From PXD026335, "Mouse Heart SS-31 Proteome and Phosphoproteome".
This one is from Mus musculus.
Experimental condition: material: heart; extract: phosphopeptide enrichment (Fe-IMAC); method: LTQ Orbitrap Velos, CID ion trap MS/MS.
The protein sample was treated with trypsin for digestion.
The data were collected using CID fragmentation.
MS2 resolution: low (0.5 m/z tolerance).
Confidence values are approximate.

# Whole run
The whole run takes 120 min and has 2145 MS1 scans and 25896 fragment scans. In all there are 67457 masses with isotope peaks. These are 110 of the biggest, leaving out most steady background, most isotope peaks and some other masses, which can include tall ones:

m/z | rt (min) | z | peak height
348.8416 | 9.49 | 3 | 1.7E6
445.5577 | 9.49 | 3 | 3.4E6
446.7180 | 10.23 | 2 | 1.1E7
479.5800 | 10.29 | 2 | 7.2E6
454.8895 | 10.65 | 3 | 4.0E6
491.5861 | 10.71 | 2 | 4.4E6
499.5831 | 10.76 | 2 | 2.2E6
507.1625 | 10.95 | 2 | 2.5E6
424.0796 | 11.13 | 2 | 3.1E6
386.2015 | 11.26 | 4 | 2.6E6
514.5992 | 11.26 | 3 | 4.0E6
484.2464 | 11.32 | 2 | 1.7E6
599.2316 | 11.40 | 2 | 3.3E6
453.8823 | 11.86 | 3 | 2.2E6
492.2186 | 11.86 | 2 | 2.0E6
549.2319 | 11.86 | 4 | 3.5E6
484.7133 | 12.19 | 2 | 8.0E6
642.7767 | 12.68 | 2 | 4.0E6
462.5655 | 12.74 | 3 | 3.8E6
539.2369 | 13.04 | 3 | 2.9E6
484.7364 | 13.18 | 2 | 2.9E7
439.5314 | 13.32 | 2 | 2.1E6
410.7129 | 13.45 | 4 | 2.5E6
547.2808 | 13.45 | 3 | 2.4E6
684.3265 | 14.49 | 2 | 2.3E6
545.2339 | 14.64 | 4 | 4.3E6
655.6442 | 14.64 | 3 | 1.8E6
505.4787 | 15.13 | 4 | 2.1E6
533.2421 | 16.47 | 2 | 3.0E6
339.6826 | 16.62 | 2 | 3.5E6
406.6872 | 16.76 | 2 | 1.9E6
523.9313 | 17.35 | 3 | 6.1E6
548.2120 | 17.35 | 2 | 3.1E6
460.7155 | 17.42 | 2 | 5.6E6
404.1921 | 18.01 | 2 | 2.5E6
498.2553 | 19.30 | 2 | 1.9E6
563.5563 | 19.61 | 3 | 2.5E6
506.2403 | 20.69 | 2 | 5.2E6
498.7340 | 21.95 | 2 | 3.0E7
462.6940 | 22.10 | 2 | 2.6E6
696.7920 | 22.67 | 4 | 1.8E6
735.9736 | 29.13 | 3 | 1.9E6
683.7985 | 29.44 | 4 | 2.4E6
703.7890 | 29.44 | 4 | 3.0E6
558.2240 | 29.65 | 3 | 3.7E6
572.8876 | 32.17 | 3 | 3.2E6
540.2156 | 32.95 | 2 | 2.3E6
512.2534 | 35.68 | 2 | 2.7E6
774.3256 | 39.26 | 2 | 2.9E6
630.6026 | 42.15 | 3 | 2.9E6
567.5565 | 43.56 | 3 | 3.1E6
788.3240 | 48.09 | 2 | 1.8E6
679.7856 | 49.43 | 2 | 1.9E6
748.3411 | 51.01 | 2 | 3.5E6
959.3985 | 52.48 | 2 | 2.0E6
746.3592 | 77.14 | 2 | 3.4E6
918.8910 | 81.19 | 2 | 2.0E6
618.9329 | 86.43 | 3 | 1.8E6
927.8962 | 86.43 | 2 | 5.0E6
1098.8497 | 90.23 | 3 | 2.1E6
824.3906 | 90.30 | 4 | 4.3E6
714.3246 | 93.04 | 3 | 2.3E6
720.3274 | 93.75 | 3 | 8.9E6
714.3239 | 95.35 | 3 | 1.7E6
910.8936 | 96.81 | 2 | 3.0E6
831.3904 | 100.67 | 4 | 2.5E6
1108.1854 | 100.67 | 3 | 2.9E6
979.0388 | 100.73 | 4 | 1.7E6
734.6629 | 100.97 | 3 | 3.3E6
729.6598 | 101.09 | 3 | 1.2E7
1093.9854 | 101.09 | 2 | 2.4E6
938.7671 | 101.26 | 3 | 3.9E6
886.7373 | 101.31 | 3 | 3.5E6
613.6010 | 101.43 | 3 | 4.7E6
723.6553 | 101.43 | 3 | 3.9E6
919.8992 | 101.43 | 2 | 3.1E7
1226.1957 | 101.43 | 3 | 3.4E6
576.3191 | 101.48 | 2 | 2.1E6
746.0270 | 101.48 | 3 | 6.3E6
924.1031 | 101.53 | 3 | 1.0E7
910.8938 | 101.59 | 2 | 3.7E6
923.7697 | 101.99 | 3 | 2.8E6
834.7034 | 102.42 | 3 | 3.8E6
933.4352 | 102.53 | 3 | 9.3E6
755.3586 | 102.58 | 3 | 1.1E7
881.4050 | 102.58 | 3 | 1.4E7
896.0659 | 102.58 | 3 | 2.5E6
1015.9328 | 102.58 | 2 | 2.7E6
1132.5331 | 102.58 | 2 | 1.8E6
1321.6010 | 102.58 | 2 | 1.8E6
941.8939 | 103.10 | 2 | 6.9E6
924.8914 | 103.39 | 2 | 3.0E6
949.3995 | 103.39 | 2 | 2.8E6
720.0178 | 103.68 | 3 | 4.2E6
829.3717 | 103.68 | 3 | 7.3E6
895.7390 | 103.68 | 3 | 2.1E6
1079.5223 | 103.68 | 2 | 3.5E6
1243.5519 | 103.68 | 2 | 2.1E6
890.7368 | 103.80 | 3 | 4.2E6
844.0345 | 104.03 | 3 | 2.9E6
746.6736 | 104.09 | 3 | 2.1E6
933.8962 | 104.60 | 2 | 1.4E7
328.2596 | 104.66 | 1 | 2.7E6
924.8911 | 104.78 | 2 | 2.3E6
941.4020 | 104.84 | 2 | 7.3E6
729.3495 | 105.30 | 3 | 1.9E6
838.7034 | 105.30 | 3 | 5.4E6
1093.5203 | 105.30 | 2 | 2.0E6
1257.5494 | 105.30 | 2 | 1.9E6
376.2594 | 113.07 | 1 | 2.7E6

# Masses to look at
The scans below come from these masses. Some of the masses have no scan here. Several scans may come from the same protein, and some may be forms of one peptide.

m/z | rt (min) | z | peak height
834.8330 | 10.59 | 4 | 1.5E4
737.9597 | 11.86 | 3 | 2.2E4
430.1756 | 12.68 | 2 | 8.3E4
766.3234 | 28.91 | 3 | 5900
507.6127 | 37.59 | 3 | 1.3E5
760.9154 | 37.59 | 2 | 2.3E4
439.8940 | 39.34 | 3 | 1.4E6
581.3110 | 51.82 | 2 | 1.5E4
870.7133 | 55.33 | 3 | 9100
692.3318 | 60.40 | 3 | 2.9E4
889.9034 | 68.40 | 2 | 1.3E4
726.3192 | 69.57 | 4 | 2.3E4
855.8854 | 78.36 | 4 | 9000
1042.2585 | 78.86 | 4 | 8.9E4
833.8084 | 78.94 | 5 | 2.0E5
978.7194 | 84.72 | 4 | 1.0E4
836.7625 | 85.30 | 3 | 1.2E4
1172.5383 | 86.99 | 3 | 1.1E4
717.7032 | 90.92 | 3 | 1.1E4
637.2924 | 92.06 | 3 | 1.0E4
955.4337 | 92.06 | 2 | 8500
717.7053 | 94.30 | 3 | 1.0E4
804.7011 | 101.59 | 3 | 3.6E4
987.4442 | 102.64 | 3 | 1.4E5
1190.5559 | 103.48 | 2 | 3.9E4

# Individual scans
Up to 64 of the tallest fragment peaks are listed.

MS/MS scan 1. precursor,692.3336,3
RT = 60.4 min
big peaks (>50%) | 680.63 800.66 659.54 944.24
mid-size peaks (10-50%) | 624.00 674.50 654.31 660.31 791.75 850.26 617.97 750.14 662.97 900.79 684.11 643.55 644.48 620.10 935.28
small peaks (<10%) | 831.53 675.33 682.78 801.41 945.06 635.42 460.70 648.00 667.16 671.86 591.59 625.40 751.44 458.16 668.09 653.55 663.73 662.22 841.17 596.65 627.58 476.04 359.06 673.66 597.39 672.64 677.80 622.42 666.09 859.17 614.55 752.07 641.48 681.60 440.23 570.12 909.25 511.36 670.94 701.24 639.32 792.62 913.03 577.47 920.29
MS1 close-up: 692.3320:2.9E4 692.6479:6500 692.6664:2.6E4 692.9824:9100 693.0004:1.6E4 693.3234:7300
Top candidate: STSTVTLFSGGGAKS[Phospho]PGTPSR (prob. 80%) / STSTVTLFSGGGAKSPGT[Phospho]PSR (prob. 10%) / STSTVTLFS[Phospho]GGGAKSPGTPSR (prob. 5%)
Positional isomers that this scan does not fully resolve.
Protein: Myocardial zonula adherens protein (Myzap, Q3UIJ9)
Ion assignments (first sequence):
- 620.10: y(13) 2+
- 648.00: b(14) 2+
- 659.54: precursor-H3PO4 3+
- 750.14: y(15) 2+
- 751.44: y(16)-H3PO4 2+
- 800.66: y(16) 2+
- 850.26: y(17) 2+ or b(18)-H2O 2+
- 900.79: y(18) 2+
- 944.24: y(19) 2+

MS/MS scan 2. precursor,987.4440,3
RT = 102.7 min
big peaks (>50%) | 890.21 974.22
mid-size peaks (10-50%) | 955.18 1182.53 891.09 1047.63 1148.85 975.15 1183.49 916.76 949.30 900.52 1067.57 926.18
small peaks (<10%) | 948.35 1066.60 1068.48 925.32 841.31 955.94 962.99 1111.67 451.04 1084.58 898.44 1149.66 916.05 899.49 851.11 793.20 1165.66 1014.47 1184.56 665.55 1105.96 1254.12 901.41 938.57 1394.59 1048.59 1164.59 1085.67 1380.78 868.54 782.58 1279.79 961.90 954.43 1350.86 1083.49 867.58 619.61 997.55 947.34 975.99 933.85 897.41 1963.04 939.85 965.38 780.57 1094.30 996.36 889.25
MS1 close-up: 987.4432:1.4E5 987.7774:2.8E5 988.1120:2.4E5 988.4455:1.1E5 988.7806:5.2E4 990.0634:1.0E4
Top candidate: SVTS[Phospho]PISDFPAPPPYSAVS[Phospho]PPPEAFSR (prob. 65%) / S[Phospho]VTSPISDFPAPPPYSAVS[Phospho]PPPEAFSR (prob. 15%) / SVT[Phospho]SPISDFPAPPPYSAVS[Phospho]PPPEAFSR (prob. 5%)
Positional isomers that this scan does not fully resolve.
Protein: Synaptopodin-2 (Synpo2, Q91YE8)
Ion assignments (first sequence):
- 451.04: y(8) 2+
- 665.55: b(6)
- 867.58: b(8)
- 890.21: y(16) 2+
- 900.52: y(8)
- 901.41: y(8) M+1
- 925.32: y(18)-H3PO4 2+ or y(17) 2+
- 938.57: b(18)-H2O 2+
- 955.18: precursor-H3PO4 3+
- 974.22: y(18) 2+
- 1014.47: b(9)
- 1047.63: y(19) 2+
- 1067.57: y(9)
- 1068.48: y(9) M+1
- 1084.58: b(11)-H3PO4
- 1085.67: b(11)-H3PO4 M+1
- 1111.67: b(10)
- 1148.85: y(21) 2+
- 1164.59: b(11)-H2O
- 1182.53: b(11)
- 1183.49: b(11) M+1
- 1279.79: b(12)
- 1963.04: b(19)-H3PO4

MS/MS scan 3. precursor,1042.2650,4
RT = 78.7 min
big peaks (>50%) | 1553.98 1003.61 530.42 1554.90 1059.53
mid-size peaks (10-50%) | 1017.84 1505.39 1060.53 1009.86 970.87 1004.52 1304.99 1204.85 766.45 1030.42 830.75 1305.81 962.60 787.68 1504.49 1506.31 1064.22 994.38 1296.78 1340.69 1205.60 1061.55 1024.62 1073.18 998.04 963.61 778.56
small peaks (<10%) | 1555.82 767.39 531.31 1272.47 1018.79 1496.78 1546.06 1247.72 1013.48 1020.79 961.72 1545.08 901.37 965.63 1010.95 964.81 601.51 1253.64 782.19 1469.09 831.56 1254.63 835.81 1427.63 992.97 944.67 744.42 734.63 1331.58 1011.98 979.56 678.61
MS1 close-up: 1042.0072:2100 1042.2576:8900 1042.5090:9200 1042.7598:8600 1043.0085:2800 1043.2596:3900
Top candidate: RPHHSQPASAC[Carbamidomethyl]GSLSPASQTS[Phospho]PPSPPPPLVPPVPEDLHR as its M+1 isotope (prob. 35%) / RPHHSQPASAC[Carbamidomethyl]GSLSPASQTSPPS[Phospho]PPPPLVPPVPEDLHR as its M+1 isotope (prob. 15%) / RPHHSQPASAC[Carbamidomethyl]GSLSPAS[Phospho]QTSPPSPPPPLVPPVPEDLHR as its M+1 isotope (prob. 15%) / RPHHSQPASAC[Carbamidomethyl]GSLS[Phospho]PASQTSPPSPPPPLVPPVPEDLHR as its M+1 isotope (prob. 5%)
Positional isomers that this scan does not fully resolve.
Protein: Sorbin and SH3 domain containing 1 (Sorbs1, A0A5F8MPJ2), if the peptide is right
Ion assignments (first sequence):
- 530.42: y(9) 2+
- 766.45: y(6)
- 767.39: y(6) M+1
- 782.19: y(14) 2+
- 787.68: b(15) 2+
- 944.67: y(8)-H2O
- 962.60: y(8)
- 963.61: y(8) M+1
- 965.63: b(28) 3+
- 1003.61: b(29) 3+ or b(30)-H3PO4 3+
- 1017.84: precursor-H3PO4 4+
- 1020.79: b(20)-H2O 2+
- 1059.53: y(9)
- 1060.53: y(9) M+1
- 1064.22: b(21)-H3PO4 2+
- 1204.85: b(24)-H3PO4 2+
- 1247.72: y(24)-H3PO4 2+ or b(36) 3+
- 1296.78: y(24) 2+
- 1304.99: y(37) 3+
- 1469.09: y(28) 2+
- 1504.49: b(29) 2+
- 1553.98: b(30) 2+

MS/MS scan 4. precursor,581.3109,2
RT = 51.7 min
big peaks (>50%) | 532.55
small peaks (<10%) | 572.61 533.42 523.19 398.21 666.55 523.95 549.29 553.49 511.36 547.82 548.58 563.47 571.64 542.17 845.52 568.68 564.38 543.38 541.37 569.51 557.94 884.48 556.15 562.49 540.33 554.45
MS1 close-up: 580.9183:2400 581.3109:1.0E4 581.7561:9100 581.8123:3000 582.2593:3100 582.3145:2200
Top candidate: RS[Phospho]ATLPLPAR (prob. 35%) / RSAT[Phospho]LPLPAR (prob. 25%)
Positional isomers that this scan does not fully resolve.
Protein: Sorbin and SH3 domain containing 1 (Sorbs1, A0A5F8MPJ2), if the peptide is right
Ion assignments (first sequence):
- 398.21: b(4)-H3PO4
- 511.36: b(5)-H3PO4
- 532.55: precursor-H3PO4 2+
- 553.49: y(5)
- 554.45: y(5) M+1
- 666.55: y(6)

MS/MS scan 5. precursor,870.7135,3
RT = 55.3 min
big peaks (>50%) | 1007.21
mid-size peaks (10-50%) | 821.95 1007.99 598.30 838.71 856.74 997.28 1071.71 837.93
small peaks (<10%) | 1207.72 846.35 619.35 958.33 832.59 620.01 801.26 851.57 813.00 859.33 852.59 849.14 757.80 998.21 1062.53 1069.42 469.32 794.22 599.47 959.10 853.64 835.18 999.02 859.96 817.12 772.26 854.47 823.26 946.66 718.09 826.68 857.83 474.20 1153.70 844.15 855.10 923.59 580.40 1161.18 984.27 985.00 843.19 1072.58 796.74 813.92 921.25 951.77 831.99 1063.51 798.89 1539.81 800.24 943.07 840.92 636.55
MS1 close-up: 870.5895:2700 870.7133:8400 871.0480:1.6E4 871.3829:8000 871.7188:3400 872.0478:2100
Top candidate: no reliable match

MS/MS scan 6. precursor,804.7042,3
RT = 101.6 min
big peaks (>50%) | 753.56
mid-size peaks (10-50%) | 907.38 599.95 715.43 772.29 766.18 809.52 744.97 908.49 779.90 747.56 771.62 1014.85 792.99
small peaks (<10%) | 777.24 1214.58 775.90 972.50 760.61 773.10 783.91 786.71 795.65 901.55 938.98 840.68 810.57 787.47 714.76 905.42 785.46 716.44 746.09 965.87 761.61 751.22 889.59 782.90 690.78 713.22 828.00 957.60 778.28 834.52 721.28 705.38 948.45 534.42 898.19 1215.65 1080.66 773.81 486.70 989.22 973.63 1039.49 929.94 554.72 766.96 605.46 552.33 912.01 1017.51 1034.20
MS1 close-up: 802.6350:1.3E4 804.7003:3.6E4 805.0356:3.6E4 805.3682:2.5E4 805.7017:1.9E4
Top candidate: SLAM[Oxidation]T[Phospho]PPLPPLPEASVYDM[Oxidation]DR (prob. 65%) / S[Phospho]LAM[Oxidation]TPPLPPLPEASVYDM[Oxidation]DR (prob. 25%)
Positional isomers that this scan does not fully resolve.
Protein: Sorbin and SH3 domain containing 1 (Sorbs1, A0A5F8MPJ2)
Ion assignments (first sequence):
- 552.33: y(4)
- 599.95: y(10) 2+
- 715.43: y(5)
- 716.44: y(5) M+1
- 747.56: b(14)-H2O 2+
- 753.56: y(13) 2+
- 772.29: precursor-H3PO4 3+
- 809.52: b(8)-H3PO4
- 810.57: b(8)-H3PO4 M+1
- 901.55: y(7)
- 907.38: b(8) or y(16) 2+
- 972.50: y(8)
- 973.63: y(8) M+1
- 1214.58: b(11)
- 1215.65: b(11) M+1

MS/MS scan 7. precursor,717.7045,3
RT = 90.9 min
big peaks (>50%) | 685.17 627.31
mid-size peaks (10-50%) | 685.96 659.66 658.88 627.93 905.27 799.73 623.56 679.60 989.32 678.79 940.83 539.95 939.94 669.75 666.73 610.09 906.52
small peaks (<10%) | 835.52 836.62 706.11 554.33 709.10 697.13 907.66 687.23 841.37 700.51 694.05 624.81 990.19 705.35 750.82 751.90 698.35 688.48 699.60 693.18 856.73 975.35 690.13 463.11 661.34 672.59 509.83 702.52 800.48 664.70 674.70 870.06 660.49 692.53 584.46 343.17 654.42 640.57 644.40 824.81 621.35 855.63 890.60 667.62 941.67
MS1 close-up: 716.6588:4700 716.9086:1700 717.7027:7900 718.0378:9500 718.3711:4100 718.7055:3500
Top candidate: SSPAPNPALAS[Phospho]PGPAQLQLVR (prob. 99%)
Protein: KN motif and ankyrin repeat domain-containing protein 3 (Kank3, Q9Z1P7)
Ion assignments:
- 343.17: b(4)
- 539.95: y(10) 2+
- 554.33: b(6)
- 610.09: y(12)-H3PO4 2+
- 623.56: y(11) 2+
- 658.88: y(12) 2+
- 666.73: y(13)-H3PO4 2+
- 685.17: precursor-H3PO4 3+
- 705.35: b(8)-NH3
- 799.73: y(15) 2+
- 835.52: b(9)
- 890.60: b(19)-H3PO4 2+
- 905.27: y(17) 2+
- 940.83: y(18) 2+
- 989.32: y(19) 2+ or b(20) 2+

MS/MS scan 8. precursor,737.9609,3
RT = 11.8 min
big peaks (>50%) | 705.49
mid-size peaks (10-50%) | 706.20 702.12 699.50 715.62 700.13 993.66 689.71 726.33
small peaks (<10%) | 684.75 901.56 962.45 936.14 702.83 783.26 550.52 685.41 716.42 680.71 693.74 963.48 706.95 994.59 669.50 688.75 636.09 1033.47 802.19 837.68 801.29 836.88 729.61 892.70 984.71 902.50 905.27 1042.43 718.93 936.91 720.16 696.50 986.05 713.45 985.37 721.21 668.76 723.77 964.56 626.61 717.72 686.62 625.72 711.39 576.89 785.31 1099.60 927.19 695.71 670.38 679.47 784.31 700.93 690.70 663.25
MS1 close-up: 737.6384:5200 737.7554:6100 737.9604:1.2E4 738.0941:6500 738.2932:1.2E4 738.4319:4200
Top candidate: no reliable match

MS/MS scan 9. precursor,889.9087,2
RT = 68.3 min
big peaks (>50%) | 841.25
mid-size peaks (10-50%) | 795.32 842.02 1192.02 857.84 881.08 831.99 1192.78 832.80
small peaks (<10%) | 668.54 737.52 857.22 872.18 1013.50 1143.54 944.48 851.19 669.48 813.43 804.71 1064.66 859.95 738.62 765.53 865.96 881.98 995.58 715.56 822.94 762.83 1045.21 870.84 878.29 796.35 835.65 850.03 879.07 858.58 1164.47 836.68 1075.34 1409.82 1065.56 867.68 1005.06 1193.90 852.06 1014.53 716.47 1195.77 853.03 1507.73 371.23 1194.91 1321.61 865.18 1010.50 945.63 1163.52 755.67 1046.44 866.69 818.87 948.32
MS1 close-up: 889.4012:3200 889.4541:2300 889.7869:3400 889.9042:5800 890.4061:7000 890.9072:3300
Top candidate: YSFSDDTKS[Phospho]PLSVPR (prob. 95%)
Protein: Sorbin and SH3 domain containing 1 (Sorbs1, A0A5F8MPJ2)
Ion assignments:
- 371.23: y(3)
- 668.54: y(6)
- 737.52: y(7)-H3PO4
- 738.62: y(7)-H3PO4 M+1
- 841.25: precursor-H3PO4 2+
- 881.08: precursor-H2O 2+
- 944.48: b(8)
- 1013.50: b(9)-H3PO4
- 1014.53: b(9)-H3PO4 M+1
- 1064.66: y(9)
- 1065.56: y(9) M+1
- 1321.61: b(11)
- 1409.82: b(13)-H3PO4
- 1507.73: b(13)

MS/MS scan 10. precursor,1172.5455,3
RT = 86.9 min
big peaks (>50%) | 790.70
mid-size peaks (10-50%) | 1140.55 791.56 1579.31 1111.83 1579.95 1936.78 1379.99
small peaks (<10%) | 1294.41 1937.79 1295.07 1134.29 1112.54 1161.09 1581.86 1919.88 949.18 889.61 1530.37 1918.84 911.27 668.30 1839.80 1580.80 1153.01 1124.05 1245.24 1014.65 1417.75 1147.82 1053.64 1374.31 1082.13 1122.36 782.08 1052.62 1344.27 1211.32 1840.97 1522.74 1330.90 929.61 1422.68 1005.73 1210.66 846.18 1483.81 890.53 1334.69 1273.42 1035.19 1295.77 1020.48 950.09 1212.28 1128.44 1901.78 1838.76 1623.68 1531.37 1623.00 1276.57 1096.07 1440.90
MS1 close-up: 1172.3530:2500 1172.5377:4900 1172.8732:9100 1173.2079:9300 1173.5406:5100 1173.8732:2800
Top candidate: SANSPQSSAVS[Phospho]PTPDITSEPPGYIYSSNFHAVK (prob. 80%) / SANSPQSSAVSPT[Phospho]PDITSEPPGYIYSSNFHAVK (prob. 5%)
Positional isomers that this scan does not fully resolve.
Protein: Sorbin and SH3 domain containing 1 (Sorbs1, A0A5F8MPJ2)
Ion assignments (first sequence):
- 790.70: y(14) 2+
- 1005.73: y(18) 2+
- 1052.62: y(9)
- 1111.83: y(20) 2+
- 1210.66: y(22) 2+
- 1245.24: y(23)-H3PO4 2+
- 1276.57: b(13)-H2O
- 1294.41: b(13) or y(23) 2+
- 1295.07: y(24)-H3PO4 2+
- 1422.68: y(26) 2+
- 1579.95: y(14)
- 1580.80: y(14) M+1
- 1838.76: b(19)-H3PO4
- 1918.84: b(19)-H2O
- 1919.88: b(19)-H2O M+1
- 1936.78: b(19)
- 1937.79: b(19) M+1

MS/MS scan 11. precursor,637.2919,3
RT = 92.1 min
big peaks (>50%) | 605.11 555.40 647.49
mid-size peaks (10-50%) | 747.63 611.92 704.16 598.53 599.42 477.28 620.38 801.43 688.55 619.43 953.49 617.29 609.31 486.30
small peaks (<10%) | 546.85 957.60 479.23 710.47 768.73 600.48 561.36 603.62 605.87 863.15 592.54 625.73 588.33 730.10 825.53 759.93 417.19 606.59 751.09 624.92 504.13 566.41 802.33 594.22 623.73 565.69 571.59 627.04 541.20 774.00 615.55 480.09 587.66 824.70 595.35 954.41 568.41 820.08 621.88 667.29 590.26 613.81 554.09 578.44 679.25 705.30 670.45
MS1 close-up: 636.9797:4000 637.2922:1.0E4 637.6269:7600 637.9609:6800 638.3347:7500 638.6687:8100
Top candidate: [Gln->pyro-Glu]-QSFASLALRPQS[Phospho]PC[Carbamidomethyl]ER (prob. 90%)
Protein: Ankyrin 3, epithelial (Ank3, S4R2S8)
Ion assignments:
- 417.19: b(4)
- 477.28: y(7) 2+
- 479.23: b(9) 2+
- 486.30: b(5)-H2O
- 555.40: y(8) 2+
- 561.36: y(4)
- 598.53: y(10)-H3PO4 2+
- 605.11: precursor-H3PO4 3+
- 611.92: y(9) 2+
- 617.29: b(6)
- 647.49: y(10) 2+
- 670.45: b(7)-H2O
- 688.55: b(7)
- 704.16: y(11) 2+
- 747.63: y(12) 2+
- 801.43: b(8)
- 802.33: b(8) M+1
- 953.49: y(7)
- 954.41: y(7) M+1
- 957.60: b(9)

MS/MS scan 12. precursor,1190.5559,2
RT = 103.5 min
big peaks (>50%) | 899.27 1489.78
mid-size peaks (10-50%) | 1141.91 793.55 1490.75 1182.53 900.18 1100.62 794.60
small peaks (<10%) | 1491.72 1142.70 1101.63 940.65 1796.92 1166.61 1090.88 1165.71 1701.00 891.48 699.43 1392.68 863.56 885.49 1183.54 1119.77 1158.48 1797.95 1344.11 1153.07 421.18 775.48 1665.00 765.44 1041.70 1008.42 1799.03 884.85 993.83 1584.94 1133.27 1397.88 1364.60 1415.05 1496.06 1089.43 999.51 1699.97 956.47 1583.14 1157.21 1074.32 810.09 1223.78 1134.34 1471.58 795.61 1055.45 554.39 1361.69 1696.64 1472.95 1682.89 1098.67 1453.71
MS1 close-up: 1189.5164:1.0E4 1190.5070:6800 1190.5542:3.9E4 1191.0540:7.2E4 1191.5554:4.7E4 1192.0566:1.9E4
Top candidate: SLAMT[Phospho]PPLPPLPEASVYDMDR (prob. 75%) / S[Phospho]LAMTPPLPPLPEASVYDMDR (prob. 25%)
Positional isomers that this scan does not fully resolve.
Protein: Sorbin and SH3 domain containing 1 (Sorbs1, A0A5F8MPJ2)
Ion assignments (first sequence):
- 421.18: y(3)
- 699.43: y(5)
- 793.55: b(8)-H3PO4
- 794.60: b(8)-H3PO4 M+1
- 863.56: a(8)
- 885.49: y(7)
- 891.48: b(8)
- 899.27: y(16) 2+
- 940.65: y(17)-H3PO4 2+
- 956.47: y(8)
- 1041.70: y(19)-H3PO4 2+
- 1100.62: b(11)-H3PO4
- 1101.63: b(11)-H3PO4 M+1
- 1141.91: precursor-H3PO4 2+
- 1182.53: y(10)
- 1183.54: y(10) M+1
- 1392.68: y(12)
- 1397.88: b(14)-H3PO4
- 1489.78: y(13)
- 1490.75: y(13) M+1
- 1584.94: y(14)-H2O
- 1682.89: y(15)-NH3
- 1699.97: y(15)
- 1796.92: y(16)
- 1797.95: y(16) M+1

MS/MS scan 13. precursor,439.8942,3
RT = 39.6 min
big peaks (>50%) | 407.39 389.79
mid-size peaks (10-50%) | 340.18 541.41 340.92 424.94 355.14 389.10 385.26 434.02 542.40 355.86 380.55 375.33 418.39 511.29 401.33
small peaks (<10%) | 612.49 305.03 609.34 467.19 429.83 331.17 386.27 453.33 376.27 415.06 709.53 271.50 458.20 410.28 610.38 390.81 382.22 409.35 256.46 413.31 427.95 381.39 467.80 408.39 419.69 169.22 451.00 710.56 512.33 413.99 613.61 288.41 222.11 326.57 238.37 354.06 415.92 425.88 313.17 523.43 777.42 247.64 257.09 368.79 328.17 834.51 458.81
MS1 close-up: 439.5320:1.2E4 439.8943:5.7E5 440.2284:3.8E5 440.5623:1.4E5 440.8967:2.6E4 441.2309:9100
Top candidate: LPSSRS[Phospho]QPPLR (prob. 35%)
Protein: Rhodopsin (Rho, A0A0N4SWC6), if the peptide is right
Ion assignments:
- 340.18: y(6)-H3PO4 2+
- 340.92: y(8) 3+
- 355.14: b(6) 2+
- 380.55: y(6)-H2O 2+ or y(6)-NH3 2+
- 385.26: y(3) or b(4)
- 389.10: y(6) 2+
- 407.39: precursor-H3PO4 3+
- 418.39: b(8)-H3PO4 2+ or y(7)-H3PO4 2+
- 434.02: precursor-H2O 3+
- 541.41: b(5)
- 542.40: b(5) M+1
- 777.42: y(6)

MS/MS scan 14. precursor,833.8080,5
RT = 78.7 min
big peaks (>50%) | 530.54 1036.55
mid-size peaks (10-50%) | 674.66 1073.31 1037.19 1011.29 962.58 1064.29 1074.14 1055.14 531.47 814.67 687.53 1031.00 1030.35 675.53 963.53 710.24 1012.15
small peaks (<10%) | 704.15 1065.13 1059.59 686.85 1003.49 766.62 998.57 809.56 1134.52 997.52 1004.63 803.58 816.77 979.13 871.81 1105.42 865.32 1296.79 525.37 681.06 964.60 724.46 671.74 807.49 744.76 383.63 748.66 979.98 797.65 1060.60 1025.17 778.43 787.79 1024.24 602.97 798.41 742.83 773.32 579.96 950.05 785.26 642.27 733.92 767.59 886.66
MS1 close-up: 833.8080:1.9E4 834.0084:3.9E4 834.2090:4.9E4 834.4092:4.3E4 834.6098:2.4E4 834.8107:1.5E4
Top candidate: RPHHSQPASAC[Carbamidomethyl]GSLSPASQTSPPS[Phospho]PPPPLVPPVPEDLHR (prob. 65%) / RPHHSQPASAC[Carbamidomethyl]GSLSPASQTS[Phospho]PPSPPPPLVPPVPEDLHR (prob. 10%) / RPHHSQPASAC[Carbamidomethyl]GSLS[Phospho]PASQTSPPSPPPPLVPPVPEDLHR (prob. 5%)
Positional isomers that this scan does not fully resolve.
Protein: Sorbin and SH3 domain containing 1 (Sorbs1, A0A5F8MPJ2)
Ion assignments (first sequence):
- 530.54: y(9) 2+
- 686.85: b(20) 3+
- 687.53: b(13) 2+
- 766.62: y(6)
- 767.59: y(6) M+1
- 814.67: precursor-H3PO4 5+
- 962.58: y(8)
- 963.53: y(8) M+1
- 979.13: b(19) 2+
- 998.57: b(9)
- 1011.29: y(18) 2+
- 1036.55: b(30) 3+
- 1059.59: y(9)
- 1060.60: y(9) M+1
- 1064.29: b(21)-H2O 2+
- 1073.31: b(21) 2+
- 1296.79: y(24) 2+

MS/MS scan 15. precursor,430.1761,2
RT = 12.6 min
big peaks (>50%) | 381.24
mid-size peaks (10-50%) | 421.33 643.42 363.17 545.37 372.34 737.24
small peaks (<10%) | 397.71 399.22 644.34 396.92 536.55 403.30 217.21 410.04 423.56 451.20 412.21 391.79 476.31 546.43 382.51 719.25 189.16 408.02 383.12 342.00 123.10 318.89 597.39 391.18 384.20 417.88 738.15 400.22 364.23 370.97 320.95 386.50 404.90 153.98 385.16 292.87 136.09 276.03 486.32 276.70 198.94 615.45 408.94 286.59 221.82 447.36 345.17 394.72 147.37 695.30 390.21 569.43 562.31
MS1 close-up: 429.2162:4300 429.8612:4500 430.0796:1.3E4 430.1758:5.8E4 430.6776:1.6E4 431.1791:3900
Top candidate: SES[Phospho]LSEK (prob. 98%)
Protein: Synaptopodin-2 (Synpo2, Q91YE8) (or a close relative)
Ion assignments:
- 189.16: a(2)
- 217.21: b(2)
- 363.17: y(3)
- 364.23: y(3) M+1
- 381.24: precursor-H3PO4 2+
- 399.22: b(4)-H3PO4
- 400.22: b(4)-H3PO4 M+1
- 421.33: precursor-H2O 2+
- 476.31: y(4)
- 486.32: b(5)-H3PO4
- 545.37: y(5)-H3PO4
- 546.43: y(5)-H3PO4 M+1
- 643.42: y(5)
- 644.34: y(5) M+1

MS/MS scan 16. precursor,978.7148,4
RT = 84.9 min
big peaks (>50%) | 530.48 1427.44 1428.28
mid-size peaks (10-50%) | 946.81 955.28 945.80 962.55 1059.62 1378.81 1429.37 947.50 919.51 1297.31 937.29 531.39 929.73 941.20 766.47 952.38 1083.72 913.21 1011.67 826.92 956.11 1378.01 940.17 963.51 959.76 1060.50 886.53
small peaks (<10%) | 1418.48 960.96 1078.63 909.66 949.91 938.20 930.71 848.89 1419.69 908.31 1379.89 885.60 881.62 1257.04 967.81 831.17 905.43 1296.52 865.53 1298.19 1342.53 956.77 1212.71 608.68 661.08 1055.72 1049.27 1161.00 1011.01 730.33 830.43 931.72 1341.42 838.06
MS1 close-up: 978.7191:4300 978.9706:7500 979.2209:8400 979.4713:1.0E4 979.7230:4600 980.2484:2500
Top candidate: HHSQPASAC[Carbamidomethyl]GSLSPASQTSPPS[Phospho]PPPPLVPPVPEDLHR (prob. 70%) / HHSQPASAC[Carbamidomethyl]GSLSPASQTS[Phospho]PPSPPPPLVPPVPEDLHR (prob. 10%)
Positional isomers that this scan does not fully resolve.
Protein: Sorbin and SH3 domain containing 1 (Sorbs1, A0A5F8MPJ2)
Ion assignments (first sequence):
- 530.48: y(9) 2+
- 661.08: b(13) 2+
- 766.47: y(6)
- 830.43: y(15) 2+
- 848.89: b(25) 3+ or b(26)-H3PO4 3+
- 865.53: y(7)
- 946.81: b(19) 2+
- 962.55: y(8)
- 963.51: y(8) M+1
- 1059.62: y(9)
- 1060.50: y(9) M+1
- 1212.71: y(22) 2+
- 1418.48: b(28)-H2O 2+
- 1427.44: b(28) 2+

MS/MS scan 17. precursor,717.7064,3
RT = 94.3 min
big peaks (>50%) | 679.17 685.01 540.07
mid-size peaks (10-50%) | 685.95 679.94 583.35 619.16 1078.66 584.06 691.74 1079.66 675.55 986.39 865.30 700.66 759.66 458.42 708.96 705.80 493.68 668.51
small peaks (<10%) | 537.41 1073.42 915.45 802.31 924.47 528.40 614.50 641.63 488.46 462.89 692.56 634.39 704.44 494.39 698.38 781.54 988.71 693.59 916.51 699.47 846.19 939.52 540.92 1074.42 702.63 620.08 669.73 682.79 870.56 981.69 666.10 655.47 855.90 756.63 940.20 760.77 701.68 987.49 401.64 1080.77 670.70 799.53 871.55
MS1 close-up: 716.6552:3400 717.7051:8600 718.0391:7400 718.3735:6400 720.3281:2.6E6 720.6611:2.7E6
Top candidate: SS[Phospho]PAPNPALASPGPAQLQLVR (prob. 80%) / S[Phospho]SPAPNPALASPGPAQLQLVR (prob. 10%)
Positional isomers that this scan does not fully resolve.
Protein: KN motif and ankyrin repeat domain-containing protein 3 (Kank3, Q9Z1P7)
Ion assignments (first sequence):
- 458.42: b(9) 2+
- 493.68: b(10) 2+
- 528.40: b(11)-H2O 2+
- 537.41: b(11) 2+
- 540.07: y(10) 2+
- 583.35: y(11) 2+
- 619.16: y(12) 2+
- 675.55: y(13) 2+
- 685.01: precursor-H3PO4 3+
- 698.38: b(15) 2+
- 759.66: y(15) 2+
- 802.31: b(8)
- 865.30: y(17) 2+
- 915.45: b(9)
- 916.51: b(9) M+1
- 924.47: y(8)
- 981.69: y(9)
- 986.39: b(10)
- 987.49: b(10) M+1
- 1073.42: b(11)
- 1074.42: b(11) M+1
- 1078.66: y(10)
- 1079.66: y(10) M+1

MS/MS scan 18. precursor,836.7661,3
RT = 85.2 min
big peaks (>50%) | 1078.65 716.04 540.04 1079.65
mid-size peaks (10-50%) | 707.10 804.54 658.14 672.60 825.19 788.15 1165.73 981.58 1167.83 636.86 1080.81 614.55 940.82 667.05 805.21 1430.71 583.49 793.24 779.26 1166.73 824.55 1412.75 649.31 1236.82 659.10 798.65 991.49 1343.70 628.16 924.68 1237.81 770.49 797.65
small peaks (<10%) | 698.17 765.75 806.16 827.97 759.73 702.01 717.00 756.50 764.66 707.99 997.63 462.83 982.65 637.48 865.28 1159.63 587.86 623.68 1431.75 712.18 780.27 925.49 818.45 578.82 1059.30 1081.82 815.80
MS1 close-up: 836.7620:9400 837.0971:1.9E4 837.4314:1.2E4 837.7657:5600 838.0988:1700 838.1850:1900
Top candidate: GSGRSS[Phospho]PAPNPALASPGPAQLQLVR (prob. 65%) / GSGRS[Phospho]SPAPNPALASPGPAQLQLVR (prob. 15%) / GS[Phospho]GRSSPAPNPALASPGPAQLQLVR (prob. 15%)
Positional isomers that this scan does not fully resolve.
Protein: KN motif and ankyrin repeat domain-containing protein 3 (Kank3, Q9Z1P7)
Ion assignments (first sequence):
- 462.83: y(8) 2+
- 540.04: y(10) 2+
- 583.49: y(11) 2+
- 587.86: b(13)-H3PO4 2+
- 623.68: b(14)-H3PO4 2+
- 636.86: b(13) 2+
- 672.60: b(14) 2+
- 707.10: b(15)-H2O 2+
- 716.04: b(15) 2+
- 756.50: y(6)
- 759.73: y(15) 2+
- 764.66: b(16) 2+
- 779.26: b(9)-H3PO4
- 793.24: b(17) 2+
- 804.54: precursor-H3PO4 3+
- 827.97: b(19)-H3PO4 2+
- 865.28: y(17) 2+
- 924.68: y(8)
- 925.49: y(8) M+1
- 940.82: b(20) 2+ or y(19)-NH3 2+
- 981.58: y(9)
- 982.65: y(9) M+1
- 991.49: b(10)
- 997.63: b(21) 2+
- 1078.65: y(10)
- 1079.65: y(10) M+1
- 1159.63: b(12)
- 1165.73: y(11)
- 1166.73: y(11) M+1
- 1167.83: b(24) 2+
- 1236.82: y(12)
- 1237.81: y(12) M+1
- 1343.70: b(14)
- 1430.71: b(15)
- 1431.75: b(15) M+1

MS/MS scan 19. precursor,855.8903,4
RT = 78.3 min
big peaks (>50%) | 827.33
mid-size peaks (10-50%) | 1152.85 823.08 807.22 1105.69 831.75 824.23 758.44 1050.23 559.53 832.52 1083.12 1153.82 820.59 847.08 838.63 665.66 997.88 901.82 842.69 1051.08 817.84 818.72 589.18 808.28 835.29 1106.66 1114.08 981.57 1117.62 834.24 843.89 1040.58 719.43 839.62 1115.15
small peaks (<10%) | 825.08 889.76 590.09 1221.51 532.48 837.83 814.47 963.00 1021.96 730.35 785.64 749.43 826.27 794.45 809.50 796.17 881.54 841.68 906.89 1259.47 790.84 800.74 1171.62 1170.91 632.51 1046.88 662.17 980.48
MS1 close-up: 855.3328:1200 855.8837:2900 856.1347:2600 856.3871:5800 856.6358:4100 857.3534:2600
Top candidate: HQC[Carbamidomethyl]TSGPIVTLQGNDKSTS[Phospho]PDPDWSSQLER (prob. 75%) / HQC[Carbamidomethyl]TSGPIVTLQGNDKS[Phospho]TSPDPDWSSQLER (prob. 5%) / HQC[Carbamidomethyl]TSGPIVT[Phospho]LQGNDKSTSPDPDWSSQLER (prob. 5%)
Positional isomers that this scan does not fully resolve.
Protein: Synaptopodin-2 (Synpo2, Q91YE8)
Ion assignments (first sequence):
- 632.51: y(5)
- 662.17: b(12) 2+
- 719.43: y(6)
- 831.75: precursor-H3PO4 4+
- 881.54: b(8)
- 906.89: y(15) 2+
- 963.00: b(18) 2+
- 980.48: b(9)
- 1050.23: y(18) 2+
- 1114.08: y(19) 2+
- 1117.62: y(9)
- 1152.85: b(21) 2+
- 1170.91: y(20) 2+
- 1221.51: y(21) 2+ or y(22)-H3PO4 2+

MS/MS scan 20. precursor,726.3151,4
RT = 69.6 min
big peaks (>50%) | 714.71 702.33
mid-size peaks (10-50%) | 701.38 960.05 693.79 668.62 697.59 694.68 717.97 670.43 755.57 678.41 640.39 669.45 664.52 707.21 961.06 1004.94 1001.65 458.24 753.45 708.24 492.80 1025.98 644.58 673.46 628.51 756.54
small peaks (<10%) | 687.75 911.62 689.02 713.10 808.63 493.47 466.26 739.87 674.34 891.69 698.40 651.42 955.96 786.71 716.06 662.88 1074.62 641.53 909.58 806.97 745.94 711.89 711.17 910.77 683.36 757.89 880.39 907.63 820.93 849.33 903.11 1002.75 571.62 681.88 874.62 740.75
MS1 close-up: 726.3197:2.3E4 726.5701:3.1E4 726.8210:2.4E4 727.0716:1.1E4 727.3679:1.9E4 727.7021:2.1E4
Top candidate: DDDSDVHS[Phospho]PRYSFSDDTKSPLSVPR (prob. 30%) / DDDSDVHSPRYSFS[Phospho]DDTKSPLSVPR (prob. 30%) / DDDS[Phospho]DVHSPRYSFSDDTKSPLSVPR (prob. 20%) / DDDSDVHSPRYS[Phospho]FSDDTKSPLSVPR (prob. 10%)
Positional isomers that this scan does not fully resolve.
Protein: Sorbin and SH3 domain containing 1 (Sorbs1, A0A5F8MPJ2)
Ion assignments (first sequence):
- 458.24: y(4)
- 571.62: y(5)
- 668.62: y(6)
- 669.45: y(6) M+1
- 707.21: y(18) 3+
- 755.57: y(7)
- 756.54: y(7) M+1
- 960.05: b(16) 2+
- 1001.65: b(17)-H2O 2+
- 1074.62: b(18) 2+

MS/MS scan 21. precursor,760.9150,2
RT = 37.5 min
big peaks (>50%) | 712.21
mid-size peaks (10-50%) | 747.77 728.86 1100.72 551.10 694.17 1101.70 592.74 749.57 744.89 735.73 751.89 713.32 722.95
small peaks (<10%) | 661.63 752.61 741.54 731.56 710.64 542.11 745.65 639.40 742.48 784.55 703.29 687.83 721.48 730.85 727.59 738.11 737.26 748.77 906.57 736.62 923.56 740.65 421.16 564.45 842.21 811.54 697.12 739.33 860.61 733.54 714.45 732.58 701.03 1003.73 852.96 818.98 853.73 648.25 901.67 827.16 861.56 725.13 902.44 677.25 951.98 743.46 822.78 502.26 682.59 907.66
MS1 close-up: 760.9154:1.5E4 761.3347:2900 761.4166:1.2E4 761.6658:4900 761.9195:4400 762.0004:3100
Top candidate: [Gln->pyro-Glu]-QKT[Phospho]PPPVAPKPAVK (prob. 99%)
Protein: Synaptopodin-2 (Synpo2, Q91YE8)
Ion assignments:
- 421.16: b(3)
- 551.10: y(11) 2+
- 639.40: y(6)
- 694.17: b(6)-H2O
- 710.64: y(7)
- 751.89: precursor-H2O 2+
- 784.55: b(8)-H3PO4
- 906.57: y(9)
- 907.66: y(9) M+1
- 1003.73: y(10)
- 1100.72: y(11)
- 1101.70: y(11) M+1

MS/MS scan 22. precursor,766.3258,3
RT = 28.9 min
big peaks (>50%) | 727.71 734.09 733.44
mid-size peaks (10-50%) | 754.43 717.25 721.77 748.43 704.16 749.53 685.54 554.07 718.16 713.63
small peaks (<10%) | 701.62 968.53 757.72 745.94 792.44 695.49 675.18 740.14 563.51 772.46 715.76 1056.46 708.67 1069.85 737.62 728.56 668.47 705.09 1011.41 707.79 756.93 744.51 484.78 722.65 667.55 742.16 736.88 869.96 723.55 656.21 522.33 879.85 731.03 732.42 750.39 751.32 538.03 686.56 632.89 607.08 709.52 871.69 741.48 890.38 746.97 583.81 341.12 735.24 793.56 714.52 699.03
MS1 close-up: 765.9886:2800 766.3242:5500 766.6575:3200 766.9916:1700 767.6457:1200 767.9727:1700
Top candidate: ASSSYRGT[Phospho]PSSS[Phospho]PVSPQESPK as its M+1 isotope (prob. 15%) / AS[Phospho]SSYRGTPSSS[Phospho]PVSPQESPK as its M+1 isotope (prob. 10%) / ASS[Phospho]SYRGTPSSS[Phospho]PVSPQESPK as its M+1 isotope (prob. 10%) / ASSS[Phospho]YRGTPSSS[Phospho]PVSPQESPK as its M+1 isotope (prob. 5%)
Positional isomers that this scan does not fully resolve.
Protein: Sorbin and SH3 domain containing 1 (Sorbs1, A0A5F8MPJ2), if the peptide is right
Ion assignments (first sequence):
- 685.54: y(6)
- 686.56: y(6) M+1
- 704.16: y(13) 2+
- 713.63: b(13) 2+ or y(19) 3+
- 733.44: precursor-H3PO4 3+
- 757.72: b(15)-H3PO4 2+
- 772.46: y(7)
- 792.44: b(8)-H3PO4
- 793.56: b(8)-H3PO4 M+1
- 869.96: b(17)-H3PO4 2+
- 890.38: b(8)
- 968.53: y(9)

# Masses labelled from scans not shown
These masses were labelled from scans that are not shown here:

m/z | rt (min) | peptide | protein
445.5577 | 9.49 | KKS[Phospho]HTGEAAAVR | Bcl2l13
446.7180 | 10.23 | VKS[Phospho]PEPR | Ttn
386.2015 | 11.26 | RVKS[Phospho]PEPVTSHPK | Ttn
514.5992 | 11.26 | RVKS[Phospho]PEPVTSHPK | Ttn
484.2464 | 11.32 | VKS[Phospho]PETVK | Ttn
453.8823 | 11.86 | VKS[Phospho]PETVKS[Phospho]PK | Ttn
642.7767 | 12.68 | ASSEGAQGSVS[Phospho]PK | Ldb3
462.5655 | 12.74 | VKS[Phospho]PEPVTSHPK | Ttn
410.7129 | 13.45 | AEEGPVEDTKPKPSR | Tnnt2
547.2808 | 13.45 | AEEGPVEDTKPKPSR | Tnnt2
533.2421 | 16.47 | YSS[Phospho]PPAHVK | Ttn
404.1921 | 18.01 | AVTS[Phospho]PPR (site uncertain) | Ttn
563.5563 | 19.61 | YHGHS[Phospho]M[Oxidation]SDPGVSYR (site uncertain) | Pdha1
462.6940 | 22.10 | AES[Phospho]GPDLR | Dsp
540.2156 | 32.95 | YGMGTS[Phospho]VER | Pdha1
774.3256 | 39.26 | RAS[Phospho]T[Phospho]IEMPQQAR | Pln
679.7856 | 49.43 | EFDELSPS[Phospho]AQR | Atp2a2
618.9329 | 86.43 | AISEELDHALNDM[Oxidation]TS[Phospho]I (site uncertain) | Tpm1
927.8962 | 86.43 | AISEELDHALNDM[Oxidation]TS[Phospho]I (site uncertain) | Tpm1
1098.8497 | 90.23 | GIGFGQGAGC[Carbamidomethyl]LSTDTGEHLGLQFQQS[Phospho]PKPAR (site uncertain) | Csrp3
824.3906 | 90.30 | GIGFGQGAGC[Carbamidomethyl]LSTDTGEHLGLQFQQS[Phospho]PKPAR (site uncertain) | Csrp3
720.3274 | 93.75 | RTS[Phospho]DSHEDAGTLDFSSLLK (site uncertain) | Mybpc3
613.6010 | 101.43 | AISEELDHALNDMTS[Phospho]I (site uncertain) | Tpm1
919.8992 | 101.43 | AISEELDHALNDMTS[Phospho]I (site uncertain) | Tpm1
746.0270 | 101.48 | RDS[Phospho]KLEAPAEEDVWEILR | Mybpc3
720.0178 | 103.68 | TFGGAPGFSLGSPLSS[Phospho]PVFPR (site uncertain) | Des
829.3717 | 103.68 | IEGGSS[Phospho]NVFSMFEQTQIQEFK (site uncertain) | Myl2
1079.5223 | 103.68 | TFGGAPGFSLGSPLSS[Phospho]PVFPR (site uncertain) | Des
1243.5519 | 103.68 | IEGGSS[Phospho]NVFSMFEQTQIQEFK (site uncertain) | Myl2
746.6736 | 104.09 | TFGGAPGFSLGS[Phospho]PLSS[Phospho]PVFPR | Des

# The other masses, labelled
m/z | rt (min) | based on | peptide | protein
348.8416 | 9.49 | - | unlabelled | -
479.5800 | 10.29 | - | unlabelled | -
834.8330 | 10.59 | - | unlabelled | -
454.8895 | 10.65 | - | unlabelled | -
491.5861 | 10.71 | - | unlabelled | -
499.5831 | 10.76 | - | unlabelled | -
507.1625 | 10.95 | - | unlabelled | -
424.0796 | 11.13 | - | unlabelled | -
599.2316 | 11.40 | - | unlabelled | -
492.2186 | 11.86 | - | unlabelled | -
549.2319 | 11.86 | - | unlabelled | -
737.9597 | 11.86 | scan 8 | unlabelled | -
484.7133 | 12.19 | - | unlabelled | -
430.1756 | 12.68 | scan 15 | SES[Phospho]LSEK | Synpo2 (or a close relative)
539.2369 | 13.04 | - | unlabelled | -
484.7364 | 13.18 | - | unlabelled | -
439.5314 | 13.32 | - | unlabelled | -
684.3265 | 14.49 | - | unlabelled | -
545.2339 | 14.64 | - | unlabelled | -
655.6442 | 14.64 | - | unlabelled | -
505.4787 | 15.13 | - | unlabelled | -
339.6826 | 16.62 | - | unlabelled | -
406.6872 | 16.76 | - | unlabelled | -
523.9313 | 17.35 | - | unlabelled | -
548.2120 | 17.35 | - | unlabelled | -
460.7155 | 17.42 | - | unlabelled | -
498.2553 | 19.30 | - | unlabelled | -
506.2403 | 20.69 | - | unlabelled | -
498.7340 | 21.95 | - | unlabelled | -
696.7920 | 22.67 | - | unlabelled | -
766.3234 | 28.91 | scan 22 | ASSSYRGT[Phospho]PSSS[Phospho]PVSPQESPK as its M+1 isotope (only a guess) | Sorbs1, if the peptide is right
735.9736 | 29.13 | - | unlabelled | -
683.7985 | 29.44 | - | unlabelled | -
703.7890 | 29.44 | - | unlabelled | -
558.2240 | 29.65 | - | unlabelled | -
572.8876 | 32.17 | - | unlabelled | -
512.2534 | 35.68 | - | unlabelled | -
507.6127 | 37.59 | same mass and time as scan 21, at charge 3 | [Gln->pyro-Glu]-QKT[Phospho]PPPVAPKPAVK | Synpo2
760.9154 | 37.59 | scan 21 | [Gln->pyro-Glu]-QKT[Phospho]PPPVAPKPAVK | Synpo2
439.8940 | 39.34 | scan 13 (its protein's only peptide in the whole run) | LPSSRS[Phospho]QPPLR (only a guess) | Rho, if the peptide is right (rests on one peptide)
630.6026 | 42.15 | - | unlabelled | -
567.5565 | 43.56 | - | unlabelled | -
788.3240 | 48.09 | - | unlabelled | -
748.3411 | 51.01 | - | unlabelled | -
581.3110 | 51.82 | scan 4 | RS[Phospho]ATLPLPAR (only a guess) | Sorbs1, if the peptide is right
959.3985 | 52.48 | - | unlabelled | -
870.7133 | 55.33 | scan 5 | unlabelled | -
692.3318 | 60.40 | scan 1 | STSTVTLFSGGGAKS[Phospho]PGTPSR (site uncertain) | Myzap
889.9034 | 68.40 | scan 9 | YSFSDDTKS[Phospho]PLSVPR | Sorbs1
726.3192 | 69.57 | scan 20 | DDDSDVHS[Phospho]PRYSFSDDTKSPLSVPR (site uncertain) | Sorbs1
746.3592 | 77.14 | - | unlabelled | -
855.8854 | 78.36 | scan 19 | HQC[Carbamidomethyl]TSGPIVTLQGNDKSTS[Phospho]PDPDWSSQLER (site uncertain) | Synpo2
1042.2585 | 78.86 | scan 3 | RPHHSQPASAC[Carbamidomethyl]GSLSPASQTS[Phospho]PPSPPPPLVPPVPEDLHR as its M+1 isotope (only a guess) | Sorbs1, if the peptide is right
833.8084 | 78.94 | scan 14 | RPHHSQPASAC[Carbamidomethyl]GSLSPASQTSPPS[Phospho]PPPPLVPPVPEDLHR (site uncertain) | Sorbs1
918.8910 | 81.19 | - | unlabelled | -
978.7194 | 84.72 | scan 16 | HHSQPASAC[Carbamidomethyl]GSLSPASQTSPPS[Phospho]PPPPLVPPVPEDLHR (site uncertain) | Sorbs1
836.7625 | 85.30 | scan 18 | GSGRSS[Phospho]PAPNPALASPGPAQLQLVR (site uncertain) | Kank3
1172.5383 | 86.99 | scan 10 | SANSPQSSAVS[Phospho]PTPDITSEPPGYIYSSNFHAVK (site uncertain) | Sorbs1
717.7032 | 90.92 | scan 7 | SSPAPNPALAS[Phospho]PGPAQLQLVR | Kank3
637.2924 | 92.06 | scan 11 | [Gln->pyro-Glu]-QSFASLALRPQS[Phospho]PC[Carbamidomethyl]ER | Ank3
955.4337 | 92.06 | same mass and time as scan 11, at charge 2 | [Gln->pyro-Glu]-QSFASLALRPQS[Phospho]PC[Carbamidomethyl]ER | Ank3
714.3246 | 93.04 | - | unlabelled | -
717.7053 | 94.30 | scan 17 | SS[Phospho]PAPNPALASPGPAQLQLVR (site uncertain) | Kank3
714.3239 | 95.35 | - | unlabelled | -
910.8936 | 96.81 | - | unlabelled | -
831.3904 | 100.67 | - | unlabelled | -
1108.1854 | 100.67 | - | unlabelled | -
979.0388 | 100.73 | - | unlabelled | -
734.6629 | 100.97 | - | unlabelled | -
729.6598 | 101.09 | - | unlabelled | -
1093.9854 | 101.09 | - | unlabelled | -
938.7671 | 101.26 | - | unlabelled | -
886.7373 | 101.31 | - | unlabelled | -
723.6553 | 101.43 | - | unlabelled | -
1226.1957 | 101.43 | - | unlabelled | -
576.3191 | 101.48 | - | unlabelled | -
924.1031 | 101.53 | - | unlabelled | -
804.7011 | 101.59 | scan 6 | SLAM[Oxidation]T[Phospho]PPLPPLPEASVYDM[Oxidation]DR (site uncertain) | Sorbs1
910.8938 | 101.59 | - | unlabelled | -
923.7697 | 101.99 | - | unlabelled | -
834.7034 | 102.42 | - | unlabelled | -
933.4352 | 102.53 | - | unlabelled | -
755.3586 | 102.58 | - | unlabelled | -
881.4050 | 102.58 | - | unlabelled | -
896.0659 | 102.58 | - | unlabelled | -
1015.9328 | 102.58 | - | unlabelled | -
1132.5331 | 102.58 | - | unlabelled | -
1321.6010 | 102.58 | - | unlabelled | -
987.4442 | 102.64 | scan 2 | SVTS[Phospho]PISDFPAPPPYSAVS[Phospho]PPPEAFSR (site uncertain) | Synpo2
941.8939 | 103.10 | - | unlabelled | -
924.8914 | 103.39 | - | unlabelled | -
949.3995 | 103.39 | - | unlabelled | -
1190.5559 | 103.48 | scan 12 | SLAMT[Phospho]PPLPPLPEASVYDMDR (site uncertain) | Sorbs1
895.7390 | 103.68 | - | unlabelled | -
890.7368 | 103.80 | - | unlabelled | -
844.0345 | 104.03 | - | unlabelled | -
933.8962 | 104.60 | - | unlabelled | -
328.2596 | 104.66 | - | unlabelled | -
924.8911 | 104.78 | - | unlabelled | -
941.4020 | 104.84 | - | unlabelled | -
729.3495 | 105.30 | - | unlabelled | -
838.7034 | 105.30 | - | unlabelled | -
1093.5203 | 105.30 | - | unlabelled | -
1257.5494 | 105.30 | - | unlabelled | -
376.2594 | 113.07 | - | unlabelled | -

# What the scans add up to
- Scans 2, 15, 19 and 21: 4 peptides of Synaptopodin-2 (Synpo2, Q91YE8). These scans cover residues 202-231, 351-357, 600-626 and 742-755 of its 1087 residues. 1 of the peptides could also come from a close relative.
- Scans 6, 9, 10, 12, 14, 16 and 20: 6 peptides of Sorbin and SH3 domain containing 1 (Sorbs1, A0A5F8MPJ2). These scans cover residues 180-218, 414-438, 590-622 and 904-924 of its 1189 residues. Scans 3, 4 and 22 may belong here too.
- Scans 7, 17 and 18: 2 peptides of KN motif and ankyrin repeat domain-containing protein 3 (Kank3, Q9Z1P7). These scans cover residues 162-186 of its 791 residues.